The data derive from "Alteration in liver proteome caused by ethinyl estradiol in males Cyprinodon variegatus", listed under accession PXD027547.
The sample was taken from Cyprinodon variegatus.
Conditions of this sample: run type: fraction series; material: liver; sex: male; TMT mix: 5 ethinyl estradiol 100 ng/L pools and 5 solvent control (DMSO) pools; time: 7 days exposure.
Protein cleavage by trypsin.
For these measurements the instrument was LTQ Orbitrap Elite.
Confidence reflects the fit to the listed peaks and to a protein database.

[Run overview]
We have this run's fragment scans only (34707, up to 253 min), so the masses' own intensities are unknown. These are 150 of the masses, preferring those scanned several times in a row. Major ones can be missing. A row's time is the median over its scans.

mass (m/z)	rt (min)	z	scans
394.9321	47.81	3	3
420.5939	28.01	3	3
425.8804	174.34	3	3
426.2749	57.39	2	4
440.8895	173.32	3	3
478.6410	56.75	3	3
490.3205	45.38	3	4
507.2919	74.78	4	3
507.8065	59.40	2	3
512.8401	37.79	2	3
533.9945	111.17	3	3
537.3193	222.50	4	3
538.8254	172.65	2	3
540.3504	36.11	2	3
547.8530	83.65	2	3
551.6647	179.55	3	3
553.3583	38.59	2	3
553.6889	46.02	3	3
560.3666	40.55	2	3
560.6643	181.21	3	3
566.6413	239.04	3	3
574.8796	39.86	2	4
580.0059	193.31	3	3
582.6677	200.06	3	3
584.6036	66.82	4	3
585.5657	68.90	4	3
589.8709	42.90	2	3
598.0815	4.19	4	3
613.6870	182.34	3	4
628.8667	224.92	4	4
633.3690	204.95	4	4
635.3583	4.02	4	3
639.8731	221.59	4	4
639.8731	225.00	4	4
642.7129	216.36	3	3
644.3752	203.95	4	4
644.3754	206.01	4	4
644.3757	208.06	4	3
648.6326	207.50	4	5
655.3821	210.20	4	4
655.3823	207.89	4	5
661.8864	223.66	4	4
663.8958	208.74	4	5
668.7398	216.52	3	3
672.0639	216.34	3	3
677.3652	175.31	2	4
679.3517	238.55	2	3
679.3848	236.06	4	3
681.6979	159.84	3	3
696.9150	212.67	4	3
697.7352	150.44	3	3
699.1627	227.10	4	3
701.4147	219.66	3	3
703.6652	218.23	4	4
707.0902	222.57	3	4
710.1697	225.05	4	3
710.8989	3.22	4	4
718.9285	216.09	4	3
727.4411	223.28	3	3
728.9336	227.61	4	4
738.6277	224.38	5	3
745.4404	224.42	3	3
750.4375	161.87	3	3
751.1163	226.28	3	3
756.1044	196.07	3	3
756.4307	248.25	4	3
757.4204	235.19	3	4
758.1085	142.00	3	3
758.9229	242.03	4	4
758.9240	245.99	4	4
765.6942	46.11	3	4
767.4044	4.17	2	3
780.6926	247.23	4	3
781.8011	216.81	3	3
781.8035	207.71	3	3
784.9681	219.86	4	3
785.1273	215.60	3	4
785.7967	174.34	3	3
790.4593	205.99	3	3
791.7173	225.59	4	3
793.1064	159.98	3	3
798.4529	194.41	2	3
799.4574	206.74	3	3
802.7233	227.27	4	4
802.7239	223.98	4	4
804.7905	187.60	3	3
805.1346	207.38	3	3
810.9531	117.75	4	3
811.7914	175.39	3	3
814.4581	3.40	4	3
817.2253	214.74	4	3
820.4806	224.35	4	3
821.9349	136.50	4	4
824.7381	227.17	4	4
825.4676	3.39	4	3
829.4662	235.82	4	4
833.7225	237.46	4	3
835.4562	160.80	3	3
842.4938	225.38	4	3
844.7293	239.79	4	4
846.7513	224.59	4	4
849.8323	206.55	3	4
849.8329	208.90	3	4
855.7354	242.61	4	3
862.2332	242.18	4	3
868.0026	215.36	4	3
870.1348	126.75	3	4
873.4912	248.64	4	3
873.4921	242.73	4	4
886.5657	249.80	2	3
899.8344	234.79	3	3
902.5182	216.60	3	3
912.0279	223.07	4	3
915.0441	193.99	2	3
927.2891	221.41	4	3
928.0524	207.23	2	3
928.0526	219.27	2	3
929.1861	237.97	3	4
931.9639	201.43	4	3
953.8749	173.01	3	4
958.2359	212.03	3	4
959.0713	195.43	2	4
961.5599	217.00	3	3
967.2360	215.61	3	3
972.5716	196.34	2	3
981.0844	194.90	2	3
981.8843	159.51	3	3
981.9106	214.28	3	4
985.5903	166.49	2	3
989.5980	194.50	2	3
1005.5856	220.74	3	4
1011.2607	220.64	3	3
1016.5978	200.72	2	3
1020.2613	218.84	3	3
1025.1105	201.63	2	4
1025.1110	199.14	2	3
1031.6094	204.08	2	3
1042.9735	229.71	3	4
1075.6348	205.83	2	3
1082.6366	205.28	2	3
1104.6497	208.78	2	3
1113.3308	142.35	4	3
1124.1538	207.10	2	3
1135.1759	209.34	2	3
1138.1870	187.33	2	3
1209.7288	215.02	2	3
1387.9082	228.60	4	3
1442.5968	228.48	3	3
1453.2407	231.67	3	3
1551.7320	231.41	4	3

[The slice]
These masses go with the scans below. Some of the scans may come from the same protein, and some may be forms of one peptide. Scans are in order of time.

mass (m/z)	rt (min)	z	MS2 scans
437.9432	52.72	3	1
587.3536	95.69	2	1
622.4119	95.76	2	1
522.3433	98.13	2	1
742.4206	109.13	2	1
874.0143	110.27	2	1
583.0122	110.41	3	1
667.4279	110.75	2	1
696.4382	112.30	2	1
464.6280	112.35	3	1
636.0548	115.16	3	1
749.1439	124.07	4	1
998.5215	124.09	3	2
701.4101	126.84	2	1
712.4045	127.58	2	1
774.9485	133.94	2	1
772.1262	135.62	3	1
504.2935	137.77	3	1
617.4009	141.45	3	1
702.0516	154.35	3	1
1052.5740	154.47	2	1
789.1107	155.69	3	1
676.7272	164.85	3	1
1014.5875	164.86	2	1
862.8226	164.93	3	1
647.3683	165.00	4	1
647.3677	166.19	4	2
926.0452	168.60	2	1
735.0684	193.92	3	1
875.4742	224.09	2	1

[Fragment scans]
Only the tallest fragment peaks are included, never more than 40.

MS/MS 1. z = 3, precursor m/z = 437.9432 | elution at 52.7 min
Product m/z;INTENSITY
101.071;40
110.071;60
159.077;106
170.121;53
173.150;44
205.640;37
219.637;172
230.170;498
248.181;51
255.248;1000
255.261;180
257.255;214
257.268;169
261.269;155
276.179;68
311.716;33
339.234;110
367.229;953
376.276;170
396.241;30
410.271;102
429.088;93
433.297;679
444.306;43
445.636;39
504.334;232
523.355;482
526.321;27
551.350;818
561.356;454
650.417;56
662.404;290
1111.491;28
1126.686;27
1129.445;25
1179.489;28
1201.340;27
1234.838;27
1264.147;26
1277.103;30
Marked peaks: y1 +K[TMT6plex] (376.276), y2 +G (433.297), y3 +A (504.334), y4 +G (561.356), y5 +T (662.404), b1 +[TMT6plex]-H (367.229), b2++ +A (219.637), b3 +L (551.350), b3++ (276.179), b4 +V (650.417), a1 (339.234), a2 (410.271), a3 (523.355), internal TG (159.077), imm(H) (110.071), whole tag (230.170)
Ranking:
1) [TMT6plex]-HALVTGAGK[TMT6plex] 99%

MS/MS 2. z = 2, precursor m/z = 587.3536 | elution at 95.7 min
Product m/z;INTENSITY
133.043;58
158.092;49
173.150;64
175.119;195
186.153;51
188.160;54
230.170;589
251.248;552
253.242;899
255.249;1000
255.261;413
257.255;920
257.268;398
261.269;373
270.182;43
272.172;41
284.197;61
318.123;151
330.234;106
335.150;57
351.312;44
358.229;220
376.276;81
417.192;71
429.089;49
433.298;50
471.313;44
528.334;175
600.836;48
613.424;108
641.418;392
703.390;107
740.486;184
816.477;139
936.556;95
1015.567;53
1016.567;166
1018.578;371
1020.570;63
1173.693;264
Marked peaks: y1 +R (175.119), y2 +C[Carbamidomethyl] (335.150), y6 (703.390), y7 +L (816.477), b1 +[TMT6plex]-Q (358.229), b2 +L (471.313), b3 +G (528.334), b4 +L (641.418), b5 +V (740.486), y1-NH3 (158.092), y2-NH3 (318.123), y3-NH3 (417.192), a1 (330.234), a4 (613.424), p (1173.693), internal GLV (270.182), internal LGL (284.197), imm(C(cam)) (133.043), whole tag (230.170)
Ranking:
1) [TMT6plex]-QLGLVVC[Carbamidomethyl]R 99%

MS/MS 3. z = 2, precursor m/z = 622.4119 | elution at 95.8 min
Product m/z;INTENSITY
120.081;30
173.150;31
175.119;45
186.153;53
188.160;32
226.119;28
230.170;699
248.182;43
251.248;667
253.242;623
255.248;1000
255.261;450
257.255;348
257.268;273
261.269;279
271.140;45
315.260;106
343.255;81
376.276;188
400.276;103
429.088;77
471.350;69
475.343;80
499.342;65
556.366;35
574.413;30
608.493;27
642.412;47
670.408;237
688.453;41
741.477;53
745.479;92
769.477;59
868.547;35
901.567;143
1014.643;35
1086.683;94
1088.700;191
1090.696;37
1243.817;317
Marked peaks: y1 +K[TMT6plex] (376.276), y2 +V (475.343), y3 +V (574.413), y4 +N (688.453), y5 +G (745.479), y7 +GV (901.567), b1 +[TMT6plex]-I (343.255), b2 +G (400.276), b3 +V (499.342), b4 +G (556.366), b5 +N (670.408), b6 +V (769.477), b7 +V (868.547), a1 (315.260), a3 (471.350), a5 (642.412), a6 (741.477), p (1243.817), whole tag (230.170)
Ranking:
1) [TMT6plex]-IGVGNVVK[TMT6plex] 99%

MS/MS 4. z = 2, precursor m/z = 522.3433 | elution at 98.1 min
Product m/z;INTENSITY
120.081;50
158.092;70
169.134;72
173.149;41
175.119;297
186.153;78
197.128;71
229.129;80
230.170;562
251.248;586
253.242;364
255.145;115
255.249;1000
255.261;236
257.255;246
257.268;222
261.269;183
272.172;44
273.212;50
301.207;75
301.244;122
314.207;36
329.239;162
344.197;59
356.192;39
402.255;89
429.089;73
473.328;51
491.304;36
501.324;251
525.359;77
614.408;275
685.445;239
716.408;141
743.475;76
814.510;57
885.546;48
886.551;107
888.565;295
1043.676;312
Marked peaks: y1 +R (175.119), y7 (743.475), b1 +[TMT6plex]-A (301.207), b2 +T (402.255), b3 +V (501.324), b4 +L (614.408), b5 +A (685.445), y1-NH3 (158.092), y2-NH3 (229.129), a1 (273.212), a3 (473.328), p (1043.676), internal TVL (314.207), whole tag (230.170)
Ranking:
1) [TMT6plex]-ATVLALAR 99%

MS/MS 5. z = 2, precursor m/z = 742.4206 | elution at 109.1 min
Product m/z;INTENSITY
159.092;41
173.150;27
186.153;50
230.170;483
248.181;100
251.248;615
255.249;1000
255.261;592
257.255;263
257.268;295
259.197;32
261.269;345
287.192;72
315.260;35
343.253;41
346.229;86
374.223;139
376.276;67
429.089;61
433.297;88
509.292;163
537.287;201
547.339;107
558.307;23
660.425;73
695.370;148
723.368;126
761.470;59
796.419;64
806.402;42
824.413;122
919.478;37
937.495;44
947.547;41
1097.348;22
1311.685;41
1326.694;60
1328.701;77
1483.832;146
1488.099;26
Marked peaks: y1 +K[TMT6plex] (376.276), y2 +G (433.297), y3 +N (547.339), y4 +L (660.425), y5 +T (761.470), y6 +W (947.547), b1 +[TMT6plex]-G (287.192), b2 +S (374.223), b3 +Y (537.287), b4 +W (723.368), b5 +T (824.413), b6 +L (937.495), b5-H2O (806.402), a1 (259.197), a2 (346.229), a3 (509.292), a4 (695.370), a5 (796.419), p (1483.832), imm(W) (159.092), whole tag (230.170)
Ranking:
1) [TMT6plex]-GSYWTLNGK[TMT6plex] 99%

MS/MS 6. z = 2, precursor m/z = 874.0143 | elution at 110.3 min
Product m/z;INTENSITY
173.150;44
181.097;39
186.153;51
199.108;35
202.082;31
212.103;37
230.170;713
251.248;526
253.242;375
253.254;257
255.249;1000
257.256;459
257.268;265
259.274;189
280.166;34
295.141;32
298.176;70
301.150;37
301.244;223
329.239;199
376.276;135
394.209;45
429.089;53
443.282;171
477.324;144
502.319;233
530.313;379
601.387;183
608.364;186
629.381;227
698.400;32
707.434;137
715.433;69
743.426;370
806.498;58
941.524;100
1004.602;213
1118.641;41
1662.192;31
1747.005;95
Marked peaks: y1 +K[TMT6plex] (376.276), y2 +T (477.324), y3 +M (608.364), y4 +V (707.434), y5 +V (806.498), y7 +PT (1004.602), y8 +N (1118.641), b1 +[TMT6plex]-V (329.239), b2 +N (443.282), b3 +S (530.313), b4 +V (629.381), b5 +N (743.426), b7 +PT (941.524), a1 (301.244), a3 (502.319), a4 (601.387), a5 (715.433), internal PTV-H2O (280.166), internal PTV (298.176), internal NSV (301.150), whole tag (230.170)
Ranking:
1) [TMT6plex]-VNSVNPTVVMTK[TMT6plex] 99%

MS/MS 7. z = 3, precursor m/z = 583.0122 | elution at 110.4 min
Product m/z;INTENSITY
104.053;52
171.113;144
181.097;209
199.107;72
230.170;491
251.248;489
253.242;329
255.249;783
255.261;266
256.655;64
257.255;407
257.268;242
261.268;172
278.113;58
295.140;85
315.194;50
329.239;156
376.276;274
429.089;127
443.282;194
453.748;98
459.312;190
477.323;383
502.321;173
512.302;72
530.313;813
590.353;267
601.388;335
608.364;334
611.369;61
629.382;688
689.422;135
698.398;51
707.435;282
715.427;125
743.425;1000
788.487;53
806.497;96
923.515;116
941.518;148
The same neutral mass as scan 6, in a different charge state and at about the same time. Shared peaks include scan 6's b4, b5, b7, y1, y2, y3, y4 and y5.
Marked peaks: y1 +K[TMT6plex] (376.276), y2 +T (477.323), y3 +M (608.364), y4 +V (707.435), y5 +V (806.497), b1 +[TMT6plex]-V (329.239), b2 +N (443.282), b3 +S (530.313), b4 +V (629.382), b5 +N (743.425), b7 +PT (941.518), y2-H2O (459.312), y3-H2O (590.353), y4-H2O (689.422), y5-H2O (788.487), b3-H2O (512.302), b4-H2O (611.369), b7-H2O (923.515), a3 (502.321), a4 (601.388), a5 (715.427), internal PT-CO (171.113), internal PT-H2O (181.097), internal PT (199.107), imm(M) (104.053), whole tag (230.170)
Ranking:
1) [TMT6plex]-VNSVNPTVVMTK[TMT6plex] 99%

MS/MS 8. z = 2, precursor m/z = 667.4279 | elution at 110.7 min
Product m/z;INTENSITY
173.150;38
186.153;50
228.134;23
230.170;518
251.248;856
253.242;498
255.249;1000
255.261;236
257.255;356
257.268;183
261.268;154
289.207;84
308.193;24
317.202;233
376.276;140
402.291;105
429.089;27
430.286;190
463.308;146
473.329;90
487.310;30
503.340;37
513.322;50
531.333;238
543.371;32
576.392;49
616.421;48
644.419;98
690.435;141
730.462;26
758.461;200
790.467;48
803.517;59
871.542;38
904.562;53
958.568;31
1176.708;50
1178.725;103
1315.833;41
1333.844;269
Marked peaks: y1 +K[TMT6plex] (376.276), y2 +S (463.308), y3 +I (576.392), y4 +N (690.435), y5 +I (803.517), y6 +T (904.562), b1 +[TMT6plex]-S (317.202), b2 +L (430.286), b3 +T (531.333), b4 +I (644.419), b5 +N (758.461), b6 +I (871.542), b7 +S (958.568), b3-H2O (513.322), a1 (289.207), a2 (402.291), a3 (503.340), a4 (616.421), a5 (730.462), p (1333.844), whole tag (230.170)
Ranking:
1) [TMT6plex]-SLTINISK[TMT6plex] 99%

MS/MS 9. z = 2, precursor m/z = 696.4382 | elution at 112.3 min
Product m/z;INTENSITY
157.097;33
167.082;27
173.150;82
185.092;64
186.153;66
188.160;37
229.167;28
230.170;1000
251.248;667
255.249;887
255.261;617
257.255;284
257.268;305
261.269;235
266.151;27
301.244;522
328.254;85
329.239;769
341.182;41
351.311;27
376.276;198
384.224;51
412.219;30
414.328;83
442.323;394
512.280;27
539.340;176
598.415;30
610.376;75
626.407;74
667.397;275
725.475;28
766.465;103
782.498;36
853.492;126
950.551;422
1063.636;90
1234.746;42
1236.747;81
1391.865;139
Marked peaks: y1 +K[TMT6plex] (376.276), y2 +Y (539.340), y3 +A (610.376), y4 +G (667.397), y5 +V (766.465), y6 +S (853.492), y7 +P (950.551), y8 +L (1063.636), b1 +[TMT6plex]-V (329.239), b2 +L (442.323), b4 +PS (626.407), b5 +V (725.475), b6 +G (782.498), a1 (301.244), a2 (414.328), a4 (598.415), p (1391.865), internal VG (157.097), internal PS-H2O (167.082), internal PS (185.092), internal PSVG (341.182), internal PSVGA (412.219), whole tag (230.170)
Ranking:
1) [TMT6plex]-VLPSVGAYK[TMT6plex] 99%

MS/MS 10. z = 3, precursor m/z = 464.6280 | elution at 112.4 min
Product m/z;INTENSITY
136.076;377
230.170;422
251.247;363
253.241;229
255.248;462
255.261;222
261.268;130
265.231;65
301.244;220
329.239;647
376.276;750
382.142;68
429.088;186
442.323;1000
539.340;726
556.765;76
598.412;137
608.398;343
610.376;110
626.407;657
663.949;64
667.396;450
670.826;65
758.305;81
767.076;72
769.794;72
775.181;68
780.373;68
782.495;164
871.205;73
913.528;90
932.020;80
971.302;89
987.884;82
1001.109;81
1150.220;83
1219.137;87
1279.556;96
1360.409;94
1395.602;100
The same neutral mass as scan 9, in a different charge state and at about the same time. The peaks in common include that scan's b1, b2, b4, b6, y1, y2, y3 and y4.
Marked peaks: y1 +K[TMT6plex] (376.276), y2 +Y (539.340), y3 +A (610.376), y4 +G (667.396), b1 +[TMT6plex]-V (329.239), b2 +L (442.323), b4 +PS (626.407), b6 +VG (782.495), b4-H2O (608.398), a1 (301.244), a4 (598.412), imm(Y) (136.076), whole tag (230.170)
Ranking:
1) [TMT6plex]-VLPSVGAYK[TMT6plex] 99%

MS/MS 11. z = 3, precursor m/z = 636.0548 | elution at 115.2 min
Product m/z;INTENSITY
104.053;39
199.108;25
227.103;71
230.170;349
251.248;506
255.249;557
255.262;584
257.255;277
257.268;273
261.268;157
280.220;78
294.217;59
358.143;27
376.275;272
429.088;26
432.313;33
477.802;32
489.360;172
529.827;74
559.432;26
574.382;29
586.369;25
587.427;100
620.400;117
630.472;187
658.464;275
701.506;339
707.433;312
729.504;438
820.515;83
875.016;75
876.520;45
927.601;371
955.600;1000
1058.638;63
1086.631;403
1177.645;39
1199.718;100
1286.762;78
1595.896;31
Marked peaks: y1 +K[TMT6plex] (376.275), y2 +L (489.360), y3 +M (620.400), y4 +S (707.433), y5 +I (820.515), y8 +PEM (1177.645), b1 +[TMT6plex]-K[TMT6plex] (587.427), b1++ (294.217), b2 +A (658.464), b3 +A (729.504), b5 +PE (955.600), b6 +M (1086.631), b7 +I (1199.718), b8 +S (1286.762), a1 (559.432), a2 (630.472), a3 (701.506), a5 (927.601), a6 (1058.638), internal PE-CO (199.108), internal PE (227.103), internal PEM (358.143), imm(M) (104.053), whole tag (230.170)
Ranking:
1) [TMT6plex]-K[TMT6plex]AAPEMISMLK[TMT6plex] 99%

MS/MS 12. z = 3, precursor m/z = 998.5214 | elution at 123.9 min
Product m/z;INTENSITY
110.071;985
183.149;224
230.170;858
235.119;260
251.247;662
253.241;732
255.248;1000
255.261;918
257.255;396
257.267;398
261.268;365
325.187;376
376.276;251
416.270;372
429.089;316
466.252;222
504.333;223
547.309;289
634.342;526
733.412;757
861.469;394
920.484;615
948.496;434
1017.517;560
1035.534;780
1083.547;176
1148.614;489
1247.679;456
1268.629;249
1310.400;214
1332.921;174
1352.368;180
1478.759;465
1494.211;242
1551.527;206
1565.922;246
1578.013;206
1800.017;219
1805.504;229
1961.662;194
Marked peaks: y1 +K[TMT6plex] (376.276), y2 +Q (504.333), y6 (920.484), y7 +Y (1083.547), y9 +NA (1268.629), y11 +PI (1478.759), b2 +[TMT6plex]-SV (416.270), b3 +M (547.309), b4 +S (634.342), b5 +V (733.412), b6 +Q (861.469), b7 +S (948.496), b8 +S (1035.534), b9 +L (1148.614), b10 +V (1247.679), b8-H2O (1017.517), internal HP (235.119), internal PIN (325.187), imm(H) (110.071), whole tag (230.170)
Ranking:
1) [TMT6plex]-SVMSVQSSLVMHPINAYGTEEQK[TMT6plex] 99%

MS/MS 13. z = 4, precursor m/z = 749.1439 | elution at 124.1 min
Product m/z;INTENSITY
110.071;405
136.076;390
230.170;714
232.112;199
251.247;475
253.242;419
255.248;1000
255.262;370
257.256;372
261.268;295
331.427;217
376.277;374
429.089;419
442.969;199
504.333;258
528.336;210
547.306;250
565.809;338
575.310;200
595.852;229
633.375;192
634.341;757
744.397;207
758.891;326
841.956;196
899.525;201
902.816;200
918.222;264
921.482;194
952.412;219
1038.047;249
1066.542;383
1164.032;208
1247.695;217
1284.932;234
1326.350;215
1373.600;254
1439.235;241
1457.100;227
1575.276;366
The same neutral mass as scan 12, in a different charge state and at about the same time. Recurring here: scan 12's b3, b4, b10, y1 and y2.
Marked peaks: y1 +K[TMT6plex] (376.277), y2 +Q (504.333), y3 +E (633.375), b3 +[TMT6plex]-SVM (547.306), b4 +S (634.341), b10 (1247.695), y4-H2O (744.397), y7-NH3 (1066.542), imm(H) (110.071), imm(Y) (136.076), whole tag (230.170)
Ranking:
1) [TMT6plex]-SVMSVQSSLVMHPINAYGTEEQK[TMT6plex] 90%

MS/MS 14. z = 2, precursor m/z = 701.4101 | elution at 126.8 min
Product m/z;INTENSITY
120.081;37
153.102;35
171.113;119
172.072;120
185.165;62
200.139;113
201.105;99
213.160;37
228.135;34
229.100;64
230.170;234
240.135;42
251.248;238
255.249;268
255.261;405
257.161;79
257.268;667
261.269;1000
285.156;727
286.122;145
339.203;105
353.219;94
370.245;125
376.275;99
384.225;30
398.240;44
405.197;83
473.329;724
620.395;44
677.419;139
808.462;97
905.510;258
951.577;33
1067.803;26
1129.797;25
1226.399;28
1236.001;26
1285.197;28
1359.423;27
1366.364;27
Marked peaks: y1 +K[TMT6plex] (376.275), y2 +P (473.329), y3 +F (620.395), y4 +G (677.419), y5 +M (808.462), y6 +P (905.510), b2 +IG (171.113), b3 +N (285.156), b4 +I (398.240), b2-H2O (153.102), a3 (257.161), a4 (370.245), internal PMG (286.122), internal GNIV (384.225), imm(F) (120.081), whole tag (230.170)
Ranking:
1) IGNIVPMGFPK[TMT6plex] 99%

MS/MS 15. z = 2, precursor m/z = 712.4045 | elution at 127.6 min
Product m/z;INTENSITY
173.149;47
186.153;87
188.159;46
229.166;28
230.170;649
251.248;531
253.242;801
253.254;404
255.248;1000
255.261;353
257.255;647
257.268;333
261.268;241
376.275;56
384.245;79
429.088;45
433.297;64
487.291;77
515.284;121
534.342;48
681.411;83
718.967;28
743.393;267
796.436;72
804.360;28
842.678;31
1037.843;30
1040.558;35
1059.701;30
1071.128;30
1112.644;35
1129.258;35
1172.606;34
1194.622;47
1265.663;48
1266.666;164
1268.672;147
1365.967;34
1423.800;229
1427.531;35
Marked peaks: y1 +K[TMT6plex] (376.275), y2 +G (433.297), y3 +T (534.342), y4 +F (681.411), y5 +D (796.436), y7 +ML (1040.558), b2 +[TMT6plex]-PG (384.245), b3 +M (515.284), b5 +LD (743.393), a3 (487.291), p (1423.800), whole tag (230.170)
Ranking:
1) [TMT6plex]-PGMLDFTGK[TMT6plex] 90%

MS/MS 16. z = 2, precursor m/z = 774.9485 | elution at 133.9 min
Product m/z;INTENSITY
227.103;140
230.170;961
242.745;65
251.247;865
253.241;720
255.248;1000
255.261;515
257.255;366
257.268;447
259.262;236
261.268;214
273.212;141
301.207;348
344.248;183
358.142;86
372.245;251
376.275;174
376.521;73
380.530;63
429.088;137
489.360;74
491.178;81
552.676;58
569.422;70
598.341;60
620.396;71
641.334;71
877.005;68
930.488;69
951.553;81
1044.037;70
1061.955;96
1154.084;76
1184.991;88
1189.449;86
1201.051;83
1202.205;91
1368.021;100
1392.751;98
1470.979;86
Relative to scan 11, the neutral mass is about 357.26 Da lighter. The peaks in common include that scan's y1, y2 and y3. Moved by the same mass: that scan's b2 to 301.207 (b1 here), b3 to 372.245 (b2 here), b5 to 598.341 (b4 here).
Marked peaks: y1 +K[TMT6plex] (376.275), y2 +L (489.360), y3 +M (620.396), y6 +MIS (951.553), b1 +[TMT6plex]-A (301.207), b2 +A (372.245), b4 +PE (598.341), a1 (273.212), a2 (344.248), whole tag (230.170)
Ranking:
1) [TMT6plex]-AAPEMISMLK[TMT6plex] 99%

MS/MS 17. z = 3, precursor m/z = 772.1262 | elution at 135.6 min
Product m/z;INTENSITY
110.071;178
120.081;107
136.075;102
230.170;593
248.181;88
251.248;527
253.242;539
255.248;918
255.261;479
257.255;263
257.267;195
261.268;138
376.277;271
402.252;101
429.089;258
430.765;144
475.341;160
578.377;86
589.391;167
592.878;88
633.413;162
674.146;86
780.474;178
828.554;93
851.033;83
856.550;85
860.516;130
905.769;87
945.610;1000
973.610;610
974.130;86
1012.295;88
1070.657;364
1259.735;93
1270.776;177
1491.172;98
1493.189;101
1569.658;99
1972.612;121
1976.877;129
Marked peaks: y1 +K[TMT6plex] (376.277), y2 +V (475.341), y4 +SA (633.413), y5 +F (780.474), b3++ +[TMT6plex]-DK[TMT6plex]T (402.252), b4 +G (860.516), b4++ (430.765), b5 +L (973.610), b6 +P (1070.657), b8 +IS (1270.776), a5 (945.610), imm(F) (120.081), imm(Y) (136.075), whole tag (230.170)
Ranking:
1) [TMT6plex]-DK[TMT6plex]TGLPISTYFSAVK[TMT6plex] 99%

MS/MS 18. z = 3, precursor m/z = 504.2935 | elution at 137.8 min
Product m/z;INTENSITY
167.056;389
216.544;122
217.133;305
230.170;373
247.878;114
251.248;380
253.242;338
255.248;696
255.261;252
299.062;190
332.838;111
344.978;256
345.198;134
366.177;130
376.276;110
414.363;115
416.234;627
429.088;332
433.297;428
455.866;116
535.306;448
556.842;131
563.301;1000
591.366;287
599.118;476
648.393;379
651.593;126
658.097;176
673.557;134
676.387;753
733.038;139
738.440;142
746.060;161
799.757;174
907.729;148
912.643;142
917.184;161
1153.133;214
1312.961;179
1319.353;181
Marked peaks: y1 +K[TMT6plex] (376.276), y2 +G (433.297), y4 +SA (591.366), y5 +F (738.440), b1 +[TMT6plex]-D (345.198), b2 +A (416.234), b3 +F (563.301), b4 +L (676.387), a3 (535.306), a4 (648.393), whole tag (230.170)
Ranking:
1) [TMT6plex]-DAFLPFSAGK[TMT6plex] 99%

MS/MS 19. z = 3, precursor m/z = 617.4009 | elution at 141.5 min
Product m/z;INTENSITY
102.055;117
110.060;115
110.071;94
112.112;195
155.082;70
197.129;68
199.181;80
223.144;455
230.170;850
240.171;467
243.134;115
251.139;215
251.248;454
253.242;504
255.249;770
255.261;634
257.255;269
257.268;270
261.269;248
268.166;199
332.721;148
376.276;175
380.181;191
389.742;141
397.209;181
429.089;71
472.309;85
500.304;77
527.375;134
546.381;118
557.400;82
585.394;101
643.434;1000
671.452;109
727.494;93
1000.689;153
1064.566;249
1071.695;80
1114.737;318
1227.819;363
Marked peaks: no assignments
Ranking: unknown

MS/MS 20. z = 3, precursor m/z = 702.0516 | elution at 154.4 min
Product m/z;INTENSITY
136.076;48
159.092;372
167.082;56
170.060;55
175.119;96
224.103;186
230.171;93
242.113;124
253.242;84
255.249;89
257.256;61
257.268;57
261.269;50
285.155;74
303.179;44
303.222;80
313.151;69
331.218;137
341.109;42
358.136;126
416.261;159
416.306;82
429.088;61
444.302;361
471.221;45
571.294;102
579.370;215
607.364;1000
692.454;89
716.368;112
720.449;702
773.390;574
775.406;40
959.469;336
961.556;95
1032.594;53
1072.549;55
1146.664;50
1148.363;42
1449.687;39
Marked peaks: y1 +R (175.119), y2 +Q (303.179), y3 +I (416.261), y6 +GQD (716.368), y7 +G (773.390), y8 +W (959.469), y9 +L (1072.549), b1 +[TMT6plex]-T (331.218), b2 +L (444.302), b3 +Y (607.364), b4 +I (720.449), b7 +PSG (961.556), b8 +A (1032.594), a1 (303.222), a2 (416.306), a3 (579.370), a4 (692.454), internal PSG-H2O (224.103), internal PSG (242.113), internal PSGA (313.151), internal GGQD (358.136), imm(Y) (136.076), imm(W) (159.092), whole tag (230.171)
Ranking:
1) [TMT6plex]-TLYIPSGALWGGQDIQR 99%

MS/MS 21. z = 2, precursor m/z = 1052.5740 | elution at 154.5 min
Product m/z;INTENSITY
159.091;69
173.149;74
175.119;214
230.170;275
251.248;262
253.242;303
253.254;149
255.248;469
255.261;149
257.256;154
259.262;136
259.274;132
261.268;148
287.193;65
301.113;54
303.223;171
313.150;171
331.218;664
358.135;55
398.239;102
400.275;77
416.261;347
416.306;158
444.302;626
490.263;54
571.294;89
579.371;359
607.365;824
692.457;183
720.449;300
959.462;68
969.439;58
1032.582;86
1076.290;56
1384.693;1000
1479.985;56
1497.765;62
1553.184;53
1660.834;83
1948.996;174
The same neutral mass as scan 20, in a different charge state and at about the same time. Shared peaks include that scan's b1, b2, b3, b4, b8, y1, y3 and y8.
Marked peaks: y1 +R (175.119), y3 +IQ (416.261), y8 (959.462), y13 (1384.693), y14 +I (1497.765), y15 +Y (1660.834), b1 +[TMT6plex]-T (331.218), b2 +L (444.302), b3 +Y (607.365), b4 +I (720.449), b8 (1032.582), a1 (303.223), a2 (416.306), a3 (579.371), a4 (692.457), internal GQD (301.113), internal PSGA (313.150), internal GGQD (358.135), imm(W) (159.091), whole tag (230.170)
Ranking:
1) [TMT6plex]-TLYIPSGALWGGQDIQR 99%

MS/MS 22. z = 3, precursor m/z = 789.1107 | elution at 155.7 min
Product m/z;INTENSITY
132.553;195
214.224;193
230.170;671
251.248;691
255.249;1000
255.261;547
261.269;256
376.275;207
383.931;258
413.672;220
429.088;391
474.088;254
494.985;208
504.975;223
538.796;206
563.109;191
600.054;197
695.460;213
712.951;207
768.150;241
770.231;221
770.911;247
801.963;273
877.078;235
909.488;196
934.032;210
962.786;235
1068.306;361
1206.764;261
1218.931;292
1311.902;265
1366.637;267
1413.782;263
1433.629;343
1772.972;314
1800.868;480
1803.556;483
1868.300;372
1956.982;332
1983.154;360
Marked peaks: no assignments
Ranking: none found

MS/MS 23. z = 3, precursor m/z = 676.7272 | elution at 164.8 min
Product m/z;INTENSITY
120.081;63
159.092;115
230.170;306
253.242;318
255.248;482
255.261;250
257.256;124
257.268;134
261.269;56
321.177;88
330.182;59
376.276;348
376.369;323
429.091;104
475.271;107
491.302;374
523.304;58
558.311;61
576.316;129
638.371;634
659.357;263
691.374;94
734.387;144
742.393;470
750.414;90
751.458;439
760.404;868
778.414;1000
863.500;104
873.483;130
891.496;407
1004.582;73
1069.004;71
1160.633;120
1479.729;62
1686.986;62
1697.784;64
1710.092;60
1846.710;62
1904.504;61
Marked peaks: y1 +K[TMT6plex] (376.276), y2 +D (491.302), y3 +F (638.371), y4 +L (751.458), b3 +[TMT6plex]-GTS (475.271), b4 +T (576.316), b6 +TT (778.414), b7 +I (891.496), b8 +L (1004.582), b4-H2O (558.311), b5-H2O (659.357), b6-H2O (760.404), b7-H2O (873.483), b10-H2O (1160.633), a7 (863.500), imm(F) (120.081), whole tag (230.170)
Ranking:
1) [TMT6plex]-GTSTTTILSSVLFDK[TMT6plex] 99%

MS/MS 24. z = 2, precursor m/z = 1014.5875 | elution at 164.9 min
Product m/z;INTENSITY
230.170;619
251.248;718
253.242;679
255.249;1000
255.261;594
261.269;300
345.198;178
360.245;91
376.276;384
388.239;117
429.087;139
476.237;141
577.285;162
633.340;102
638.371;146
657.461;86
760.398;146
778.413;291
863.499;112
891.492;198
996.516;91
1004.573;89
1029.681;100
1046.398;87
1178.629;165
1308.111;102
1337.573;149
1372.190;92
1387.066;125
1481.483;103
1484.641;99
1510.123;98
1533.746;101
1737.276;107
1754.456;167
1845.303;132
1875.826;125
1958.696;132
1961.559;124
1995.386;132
Same neutral mass as scan 23, in a different charge state and at about the same time. The peaks in common include that scan's b6, b7, b8, y1 and y3.
Marked peaks: y1 +K[TMT6plex] (376.276), y3 +FD (638.371), b2 +[TMT6plex]-GT (388.239), b6 (778.413), b7 +I (891.492), b8 +L (1004.573), b10 +SS (1178.629), b6-H2O (760.398), a2 (360.245), a7 (863.499), whole tag (230.170)
Ranking:
1) [TMT6plex]-GTSTTTILSSVLFDK[TMT6plex] 99%

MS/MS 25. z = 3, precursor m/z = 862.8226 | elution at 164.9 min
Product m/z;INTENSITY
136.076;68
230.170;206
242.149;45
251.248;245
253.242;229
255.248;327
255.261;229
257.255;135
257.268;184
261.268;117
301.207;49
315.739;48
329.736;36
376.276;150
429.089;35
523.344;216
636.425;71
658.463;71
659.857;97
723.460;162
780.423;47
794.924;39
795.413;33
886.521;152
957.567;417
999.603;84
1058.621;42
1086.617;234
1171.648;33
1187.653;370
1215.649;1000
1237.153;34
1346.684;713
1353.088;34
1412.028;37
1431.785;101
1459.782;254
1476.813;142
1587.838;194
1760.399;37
Marked peaks: y1 +K[TMT6plex] (376.276), y2 +F (523.344), y3 +L (636.425), y4 +S (723.460), y5 +Y (886.521), y6 +L (999.603), b1 +[TMT6plex]-A (301.207), b2 +K[TMT6plex] (658.463), b2++ (329.736), b5 +PSD (957.567), b6 +E (1086.617), b7 +E (1215.649), b8 +M (1346.684), b9 +L (1459.782), b10 +Q (1587.838), a6 (1058.621), a9 (1431.785), internal LQ (242.149), imm(Y) (136.076), whole tag (230.170)
Ranking:
1) [TMT6plex]-AK[TMT6plex]PSDEEMLQLYSLFK[TMT6plex] 99%

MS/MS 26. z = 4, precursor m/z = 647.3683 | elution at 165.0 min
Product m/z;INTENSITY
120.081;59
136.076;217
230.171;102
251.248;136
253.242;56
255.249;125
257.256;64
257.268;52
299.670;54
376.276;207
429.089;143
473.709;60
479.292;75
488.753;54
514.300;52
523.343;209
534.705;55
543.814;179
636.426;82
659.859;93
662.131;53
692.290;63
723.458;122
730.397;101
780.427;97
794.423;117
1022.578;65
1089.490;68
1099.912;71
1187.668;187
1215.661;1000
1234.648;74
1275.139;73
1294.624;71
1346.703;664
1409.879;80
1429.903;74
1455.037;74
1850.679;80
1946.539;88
The same neutral mass as scan 25, in a different charge state and at about the same time. Shared peaks include that scan's b7, b8, y1, y2, y3 and y4.
Marked peaks: y1 +K[TMT6plex] (376.276), y2 +F (523.343), y3 +L (636.426), y4 +S (723.458), b5++ (479.292), b6++ +E (543.814), b7 +E (1215.661), b8 +M (1346.703), b9++ +L (730.397), b10++ +Q (794.423), a7 (1187.668), imm(F) (120.081), imm(Y) (136.076), whole tag (230.171)
Ranking:
1) [TMT6plex]-AK[TMT6plex]PSDEEMLQLYSLFK[TMT6plex] 99%

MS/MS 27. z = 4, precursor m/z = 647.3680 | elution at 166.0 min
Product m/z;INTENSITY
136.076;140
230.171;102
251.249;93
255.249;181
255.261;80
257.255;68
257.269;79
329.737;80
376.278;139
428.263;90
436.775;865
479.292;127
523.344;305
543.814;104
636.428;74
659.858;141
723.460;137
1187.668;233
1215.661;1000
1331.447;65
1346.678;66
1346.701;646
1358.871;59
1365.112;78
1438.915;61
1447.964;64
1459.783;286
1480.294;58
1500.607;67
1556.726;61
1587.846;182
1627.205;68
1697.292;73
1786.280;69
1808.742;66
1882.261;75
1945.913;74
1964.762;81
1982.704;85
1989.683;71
Same precursor as scan 26. The peaks in common include that scan's b5++, b6++, b7, b8, y1, y2, y3 and y4.
Marked peaks: y1 +K[TMT6plex] (376.278), y2 +F (523.344), y3 +L (636.428), y4 +S (723.460), b2++ +[TMT6plex]-AK[TMT6plex] (329.737), b5++ +PSD (479.292), b6++ +E (543.814), b7 +E (1215.661), b8 +M (1346.701), b9 +L (1459.783), b10 +Q (1587.846), a7 (1187.668), imm(Y) (136.076), whole tag (230.171)
Ranking:
1) [TMT6plex]-AK[TMT6plex]PSDEEMLQLYSLFK[TMT6plex] 99%

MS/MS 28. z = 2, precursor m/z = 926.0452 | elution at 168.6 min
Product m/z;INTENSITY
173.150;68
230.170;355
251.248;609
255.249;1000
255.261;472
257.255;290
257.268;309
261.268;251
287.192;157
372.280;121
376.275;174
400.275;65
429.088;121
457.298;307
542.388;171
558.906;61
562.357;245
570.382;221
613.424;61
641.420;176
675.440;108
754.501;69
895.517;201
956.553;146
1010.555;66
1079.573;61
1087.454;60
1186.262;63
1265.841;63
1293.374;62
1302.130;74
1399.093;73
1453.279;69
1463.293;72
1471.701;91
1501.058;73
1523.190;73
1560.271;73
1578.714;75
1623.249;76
Marked peaks: y1 +K[TMT6plex] (376.275), y2 +W (562.357), y3 +L (675.440), y5 +GY (895.517), y6 +N[Deamidated] (1010.555), b1 +[TMT6plex]-G (287.192), b2 +L (400.275), b3 +G (457.298), b4 +I (570.382), b5 +A (641.420), b6 +L (754.501), b8 +SN[Deamidated] (956.553), y7-H2O (1079.573), a2 (372.280), a4 (542.388), a5 (613.424), whole tag (230.170)
Ranking:
1) [TMT6plex]-GLGIALSN[Deamidated]GYLWK[TMT6plex] 90%

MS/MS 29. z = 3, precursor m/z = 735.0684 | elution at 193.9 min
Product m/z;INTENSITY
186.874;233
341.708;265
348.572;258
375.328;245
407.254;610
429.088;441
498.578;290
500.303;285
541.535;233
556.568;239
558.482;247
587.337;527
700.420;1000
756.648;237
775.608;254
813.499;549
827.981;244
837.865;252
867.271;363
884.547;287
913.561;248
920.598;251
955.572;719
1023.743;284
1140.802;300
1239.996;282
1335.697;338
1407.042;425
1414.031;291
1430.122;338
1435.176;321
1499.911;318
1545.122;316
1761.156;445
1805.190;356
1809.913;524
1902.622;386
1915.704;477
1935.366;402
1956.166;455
Marked peaks: b3 +[TMT6plex]-QAA (500.303), b4 +S (587.337), b5 +L (700.420), b6 +L (813.499), b7 +A (884.547), b8 +A (955.572)
Ranking:
1) [TMT6plex]-QAASLLAAYANAAGLGSTQVP 90%

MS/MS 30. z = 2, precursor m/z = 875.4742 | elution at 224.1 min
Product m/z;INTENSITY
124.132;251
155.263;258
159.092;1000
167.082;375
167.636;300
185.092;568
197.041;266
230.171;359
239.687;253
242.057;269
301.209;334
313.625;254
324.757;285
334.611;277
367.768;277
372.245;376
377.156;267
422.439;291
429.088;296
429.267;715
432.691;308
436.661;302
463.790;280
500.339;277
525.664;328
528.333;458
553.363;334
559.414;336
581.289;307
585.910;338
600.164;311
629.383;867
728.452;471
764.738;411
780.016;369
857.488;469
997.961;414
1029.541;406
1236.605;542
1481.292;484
Marked peaks: b1 +[TMT6plex]-A (301.209), b2 +A (372.245), b3 +G (429.267), b4 +V (528.333), b5 +T (629.383), b6 +V (728.452), b7 +E (857.488), a4 (500.339), imm(W) (159.092), whole tag (230.171)
Ranking:
1) [TMT6plex]-AAGVTVEPFWPSLF 99%

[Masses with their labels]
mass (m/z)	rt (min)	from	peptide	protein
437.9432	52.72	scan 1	[TMT6plex]-HALVTGAGK[TMT6plex]	Dicarbonyl/L-xylulose reductase (A0A3Q2CP59)
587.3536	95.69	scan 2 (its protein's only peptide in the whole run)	[TMT6plex]-QLGLVVC[Carbamidomethyl]R	U6 snRNA-associated Sm-like protein LSm7 (A0A3Q2G4V2) (rests on one peptide)
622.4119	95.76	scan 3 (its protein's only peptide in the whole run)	[TMT6plex]-IGVGNVVK[TMT6plex]	Talin-1-like (A0A3Q2GFM3) (rests on one peptide)
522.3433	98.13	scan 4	[TMT6plex]-ATVLALAR	Dicarbonyl/L-xylulose reductase (A0A3Q2CP59)
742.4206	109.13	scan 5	[TMT6plex]-GSYWTLNGK[TMT6plex]	Basigin (A0A3Q2FJP5)
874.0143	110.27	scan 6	[TMT6plex]-VNSVNPTVVMTK[TMT6plex]	Dicarbonyl/L-xylulose reductase (A0A3Q2CP59)
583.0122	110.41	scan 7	[TMT6plex]-VNSVNPTVVMTK[TMT6plex]	Dicarbonyl/L-xylulose reductase (A0A3Q2CP59)
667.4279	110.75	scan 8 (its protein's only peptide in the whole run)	[TMT6plex]-SLTINISK[TMT6plex]	a variant or close relative of Flavin-containing monooxygenase (A0A3Q2D7L2) (rests on one peptide)
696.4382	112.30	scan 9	[TMT6plex]-VLPSVGAYK[TMT6plex]	Basigin (A0A3Q2FJP5)
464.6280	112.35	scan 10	[TMT6plex]-VLPSVGAYK[TMT6plex]	Basigin (A0A3Q2FJP5)
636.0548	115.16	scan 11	[TMT6plex]-K[TMT6plex]AAPEMISMLK[TMT6plex]	Glutaryl-CoA dehydrogenase, mitochondrial (A0A3Q2DWH7)
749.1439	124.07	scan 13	[TMT6plex]-SVMSVQSSLVMHPINAYGTEEQK[TMT6plex]	Glutaryl-CoA dehydrogenase, mitochondrial (A0A3Q2DWH7)
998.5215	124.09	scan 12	[TMT6plex]-SVMSVQSSLVMHPINAYGTEEQK[TMT6plex]	Glutaryl-CoA dehydrogenase, mitochondrial (A0A3Q2DWH7)
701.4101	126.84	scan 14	IGNIVPMGFPK[TMT6plex]	Cytochrome P450, family 2, subfamily AD, polypeptide 3 (A0A3Q2DMK4)
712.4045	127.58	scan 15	[TMT6plex]-PGMLDFTGK[TMT6plex]	Diazepam binding inhibitor (GABA receptor modulator, acyl-CoA binding protein) (A0A3Q2D8E6)
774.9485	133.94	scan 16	[TMT6plex]-AAPEMISMLK[TMT6plex]	Glutaryl-CoA dehydrogenase, mitochondrial (A0A3Q2DWH7)
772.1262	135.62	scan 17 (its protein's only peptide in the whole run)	[TMT6plex]-DK[TMT6plex]TGLPISTYFSAVK[TMT6plex]	Probable glycerol kinase (A0A3Q2EC52) (rests on one peptide)
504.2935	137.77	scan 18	[TMT6plex]-DAFLPFSAGK[TMT6plex]	Cytochrome P450, family 2, subfamily AD, polypeptide 3 (A0A3Q2DMK4)
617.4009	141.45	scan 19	unassigned	-
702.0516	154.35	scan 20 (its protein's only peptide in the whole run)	[TMT6plex]-TLYIPSGALWGGQDIQR	Aspartate dehydrogenase domain-containing protein (A0A3Q2CI61) (rests on one peptide)
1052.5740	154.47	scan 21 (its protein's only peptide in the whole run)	[TMT6plex]-TLYIPSGALWGGQDIQR	Aspartate dehydrogenase domain-containing protein (A0A3Q2CI61) (rests on one peptide)
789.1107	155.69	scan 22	unassigned	-
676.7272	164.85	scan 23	[TMT6plex]-GTSTTTILSSVLFDK[TMT6plex]	Cytochrome P450, family 2, subfamily AD, polypeptide 3 (A0A3Q2DMK4)
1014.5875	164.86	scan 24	[TMT6plex]-GTSTTTILSSVLFDK[TMT6plex]	Cytochrome P450, family 2, subfamily AD, polypeptide 3 (A0A3Q2DMK4)
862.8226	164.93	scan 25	[TMT6plex]-AK[TMT6plex]PSDEEMLQLYSLFK[TMT6plex]	Diazepam binding inhibitor (GABA receptor modulator, acyl-CoA binding protein) (A0A3Q2D8E6)
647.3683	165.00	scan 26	[TMT6plex]-AK[TMT6plex]PSDEEMLQLYSLFK[TMT6plex]	Diazepam binding inhibitor (GABA receptor modulator, acyl-CoA binding protein) (A0A3Q2D8E6)
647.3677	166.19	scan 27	[TMT6plex]-AK[TMT6plex]PSDEEMLQLYSLFK[TMT6plex]	Diazepam binding inhibitor (GABA receptor modulator, acyl-CoA binding protein) (A0A3Q2D8E6)
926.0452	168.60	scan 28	[TMT6plex]-GLGIALSN[Deamidated]GYLWK[TMT6plex]	Cytochrome P450, family 2, subfamily AD, polypeptide 3 (A0A3Q2DMK4)
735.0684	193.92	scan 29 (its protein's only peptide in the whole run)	[TMT6plex]-QAASLLAAYANAAGLGSTQVP	MICOS complex subunit MIC60 (A0A3Q2DCU4) (rests on one peptide)
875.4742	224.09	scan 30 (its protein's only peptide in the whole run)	[TMT6plex]-AAGVTVEPFWPSLF	Large ribosomal subunit protein P1 (A0A3Q2DN09) (rests on one peptide)

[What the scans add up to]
- Scans 1, 4, 6 and 7: 3 peptides of Dicarbonyl/L-xylulose reductase (A0A3Q2CP59). These scans cover residues 9-17, 22-29 and 174-185 of its 244 residues.
- Scans 5, 9 and 10: 2 peptides of Basigin (A0A3Q2FJP5). These scans cover residues 170-178 and 225-233 of its 392 residues.
- Scans 11, 12, 13 and 16: 3 peptides of Glutaryl-CoA dehydrogenase, mitochondrial (A0A3Q2DWH7). These scans cover residues 141-163 and 363-373 of its 440 residues.
- Scans 14, 18, 23, 24 and 28: 4 peptides of Cytochrome P450, family 2, subfamily AD, polypeptide 3 (A0A3Q2DMK4). These scans cover residues 114-126, 363-373, 389-403 and 428-437 of its 493 residues.
- Scans 15, 25, 26 and 27: 2 peptides of Diazepam binding inhibitor (GABA receptor modulator, acyl-CoA binding protein) (A0A3Q2D8E6). These scans cover residues 20-35 and 47-55 of its 89 residues.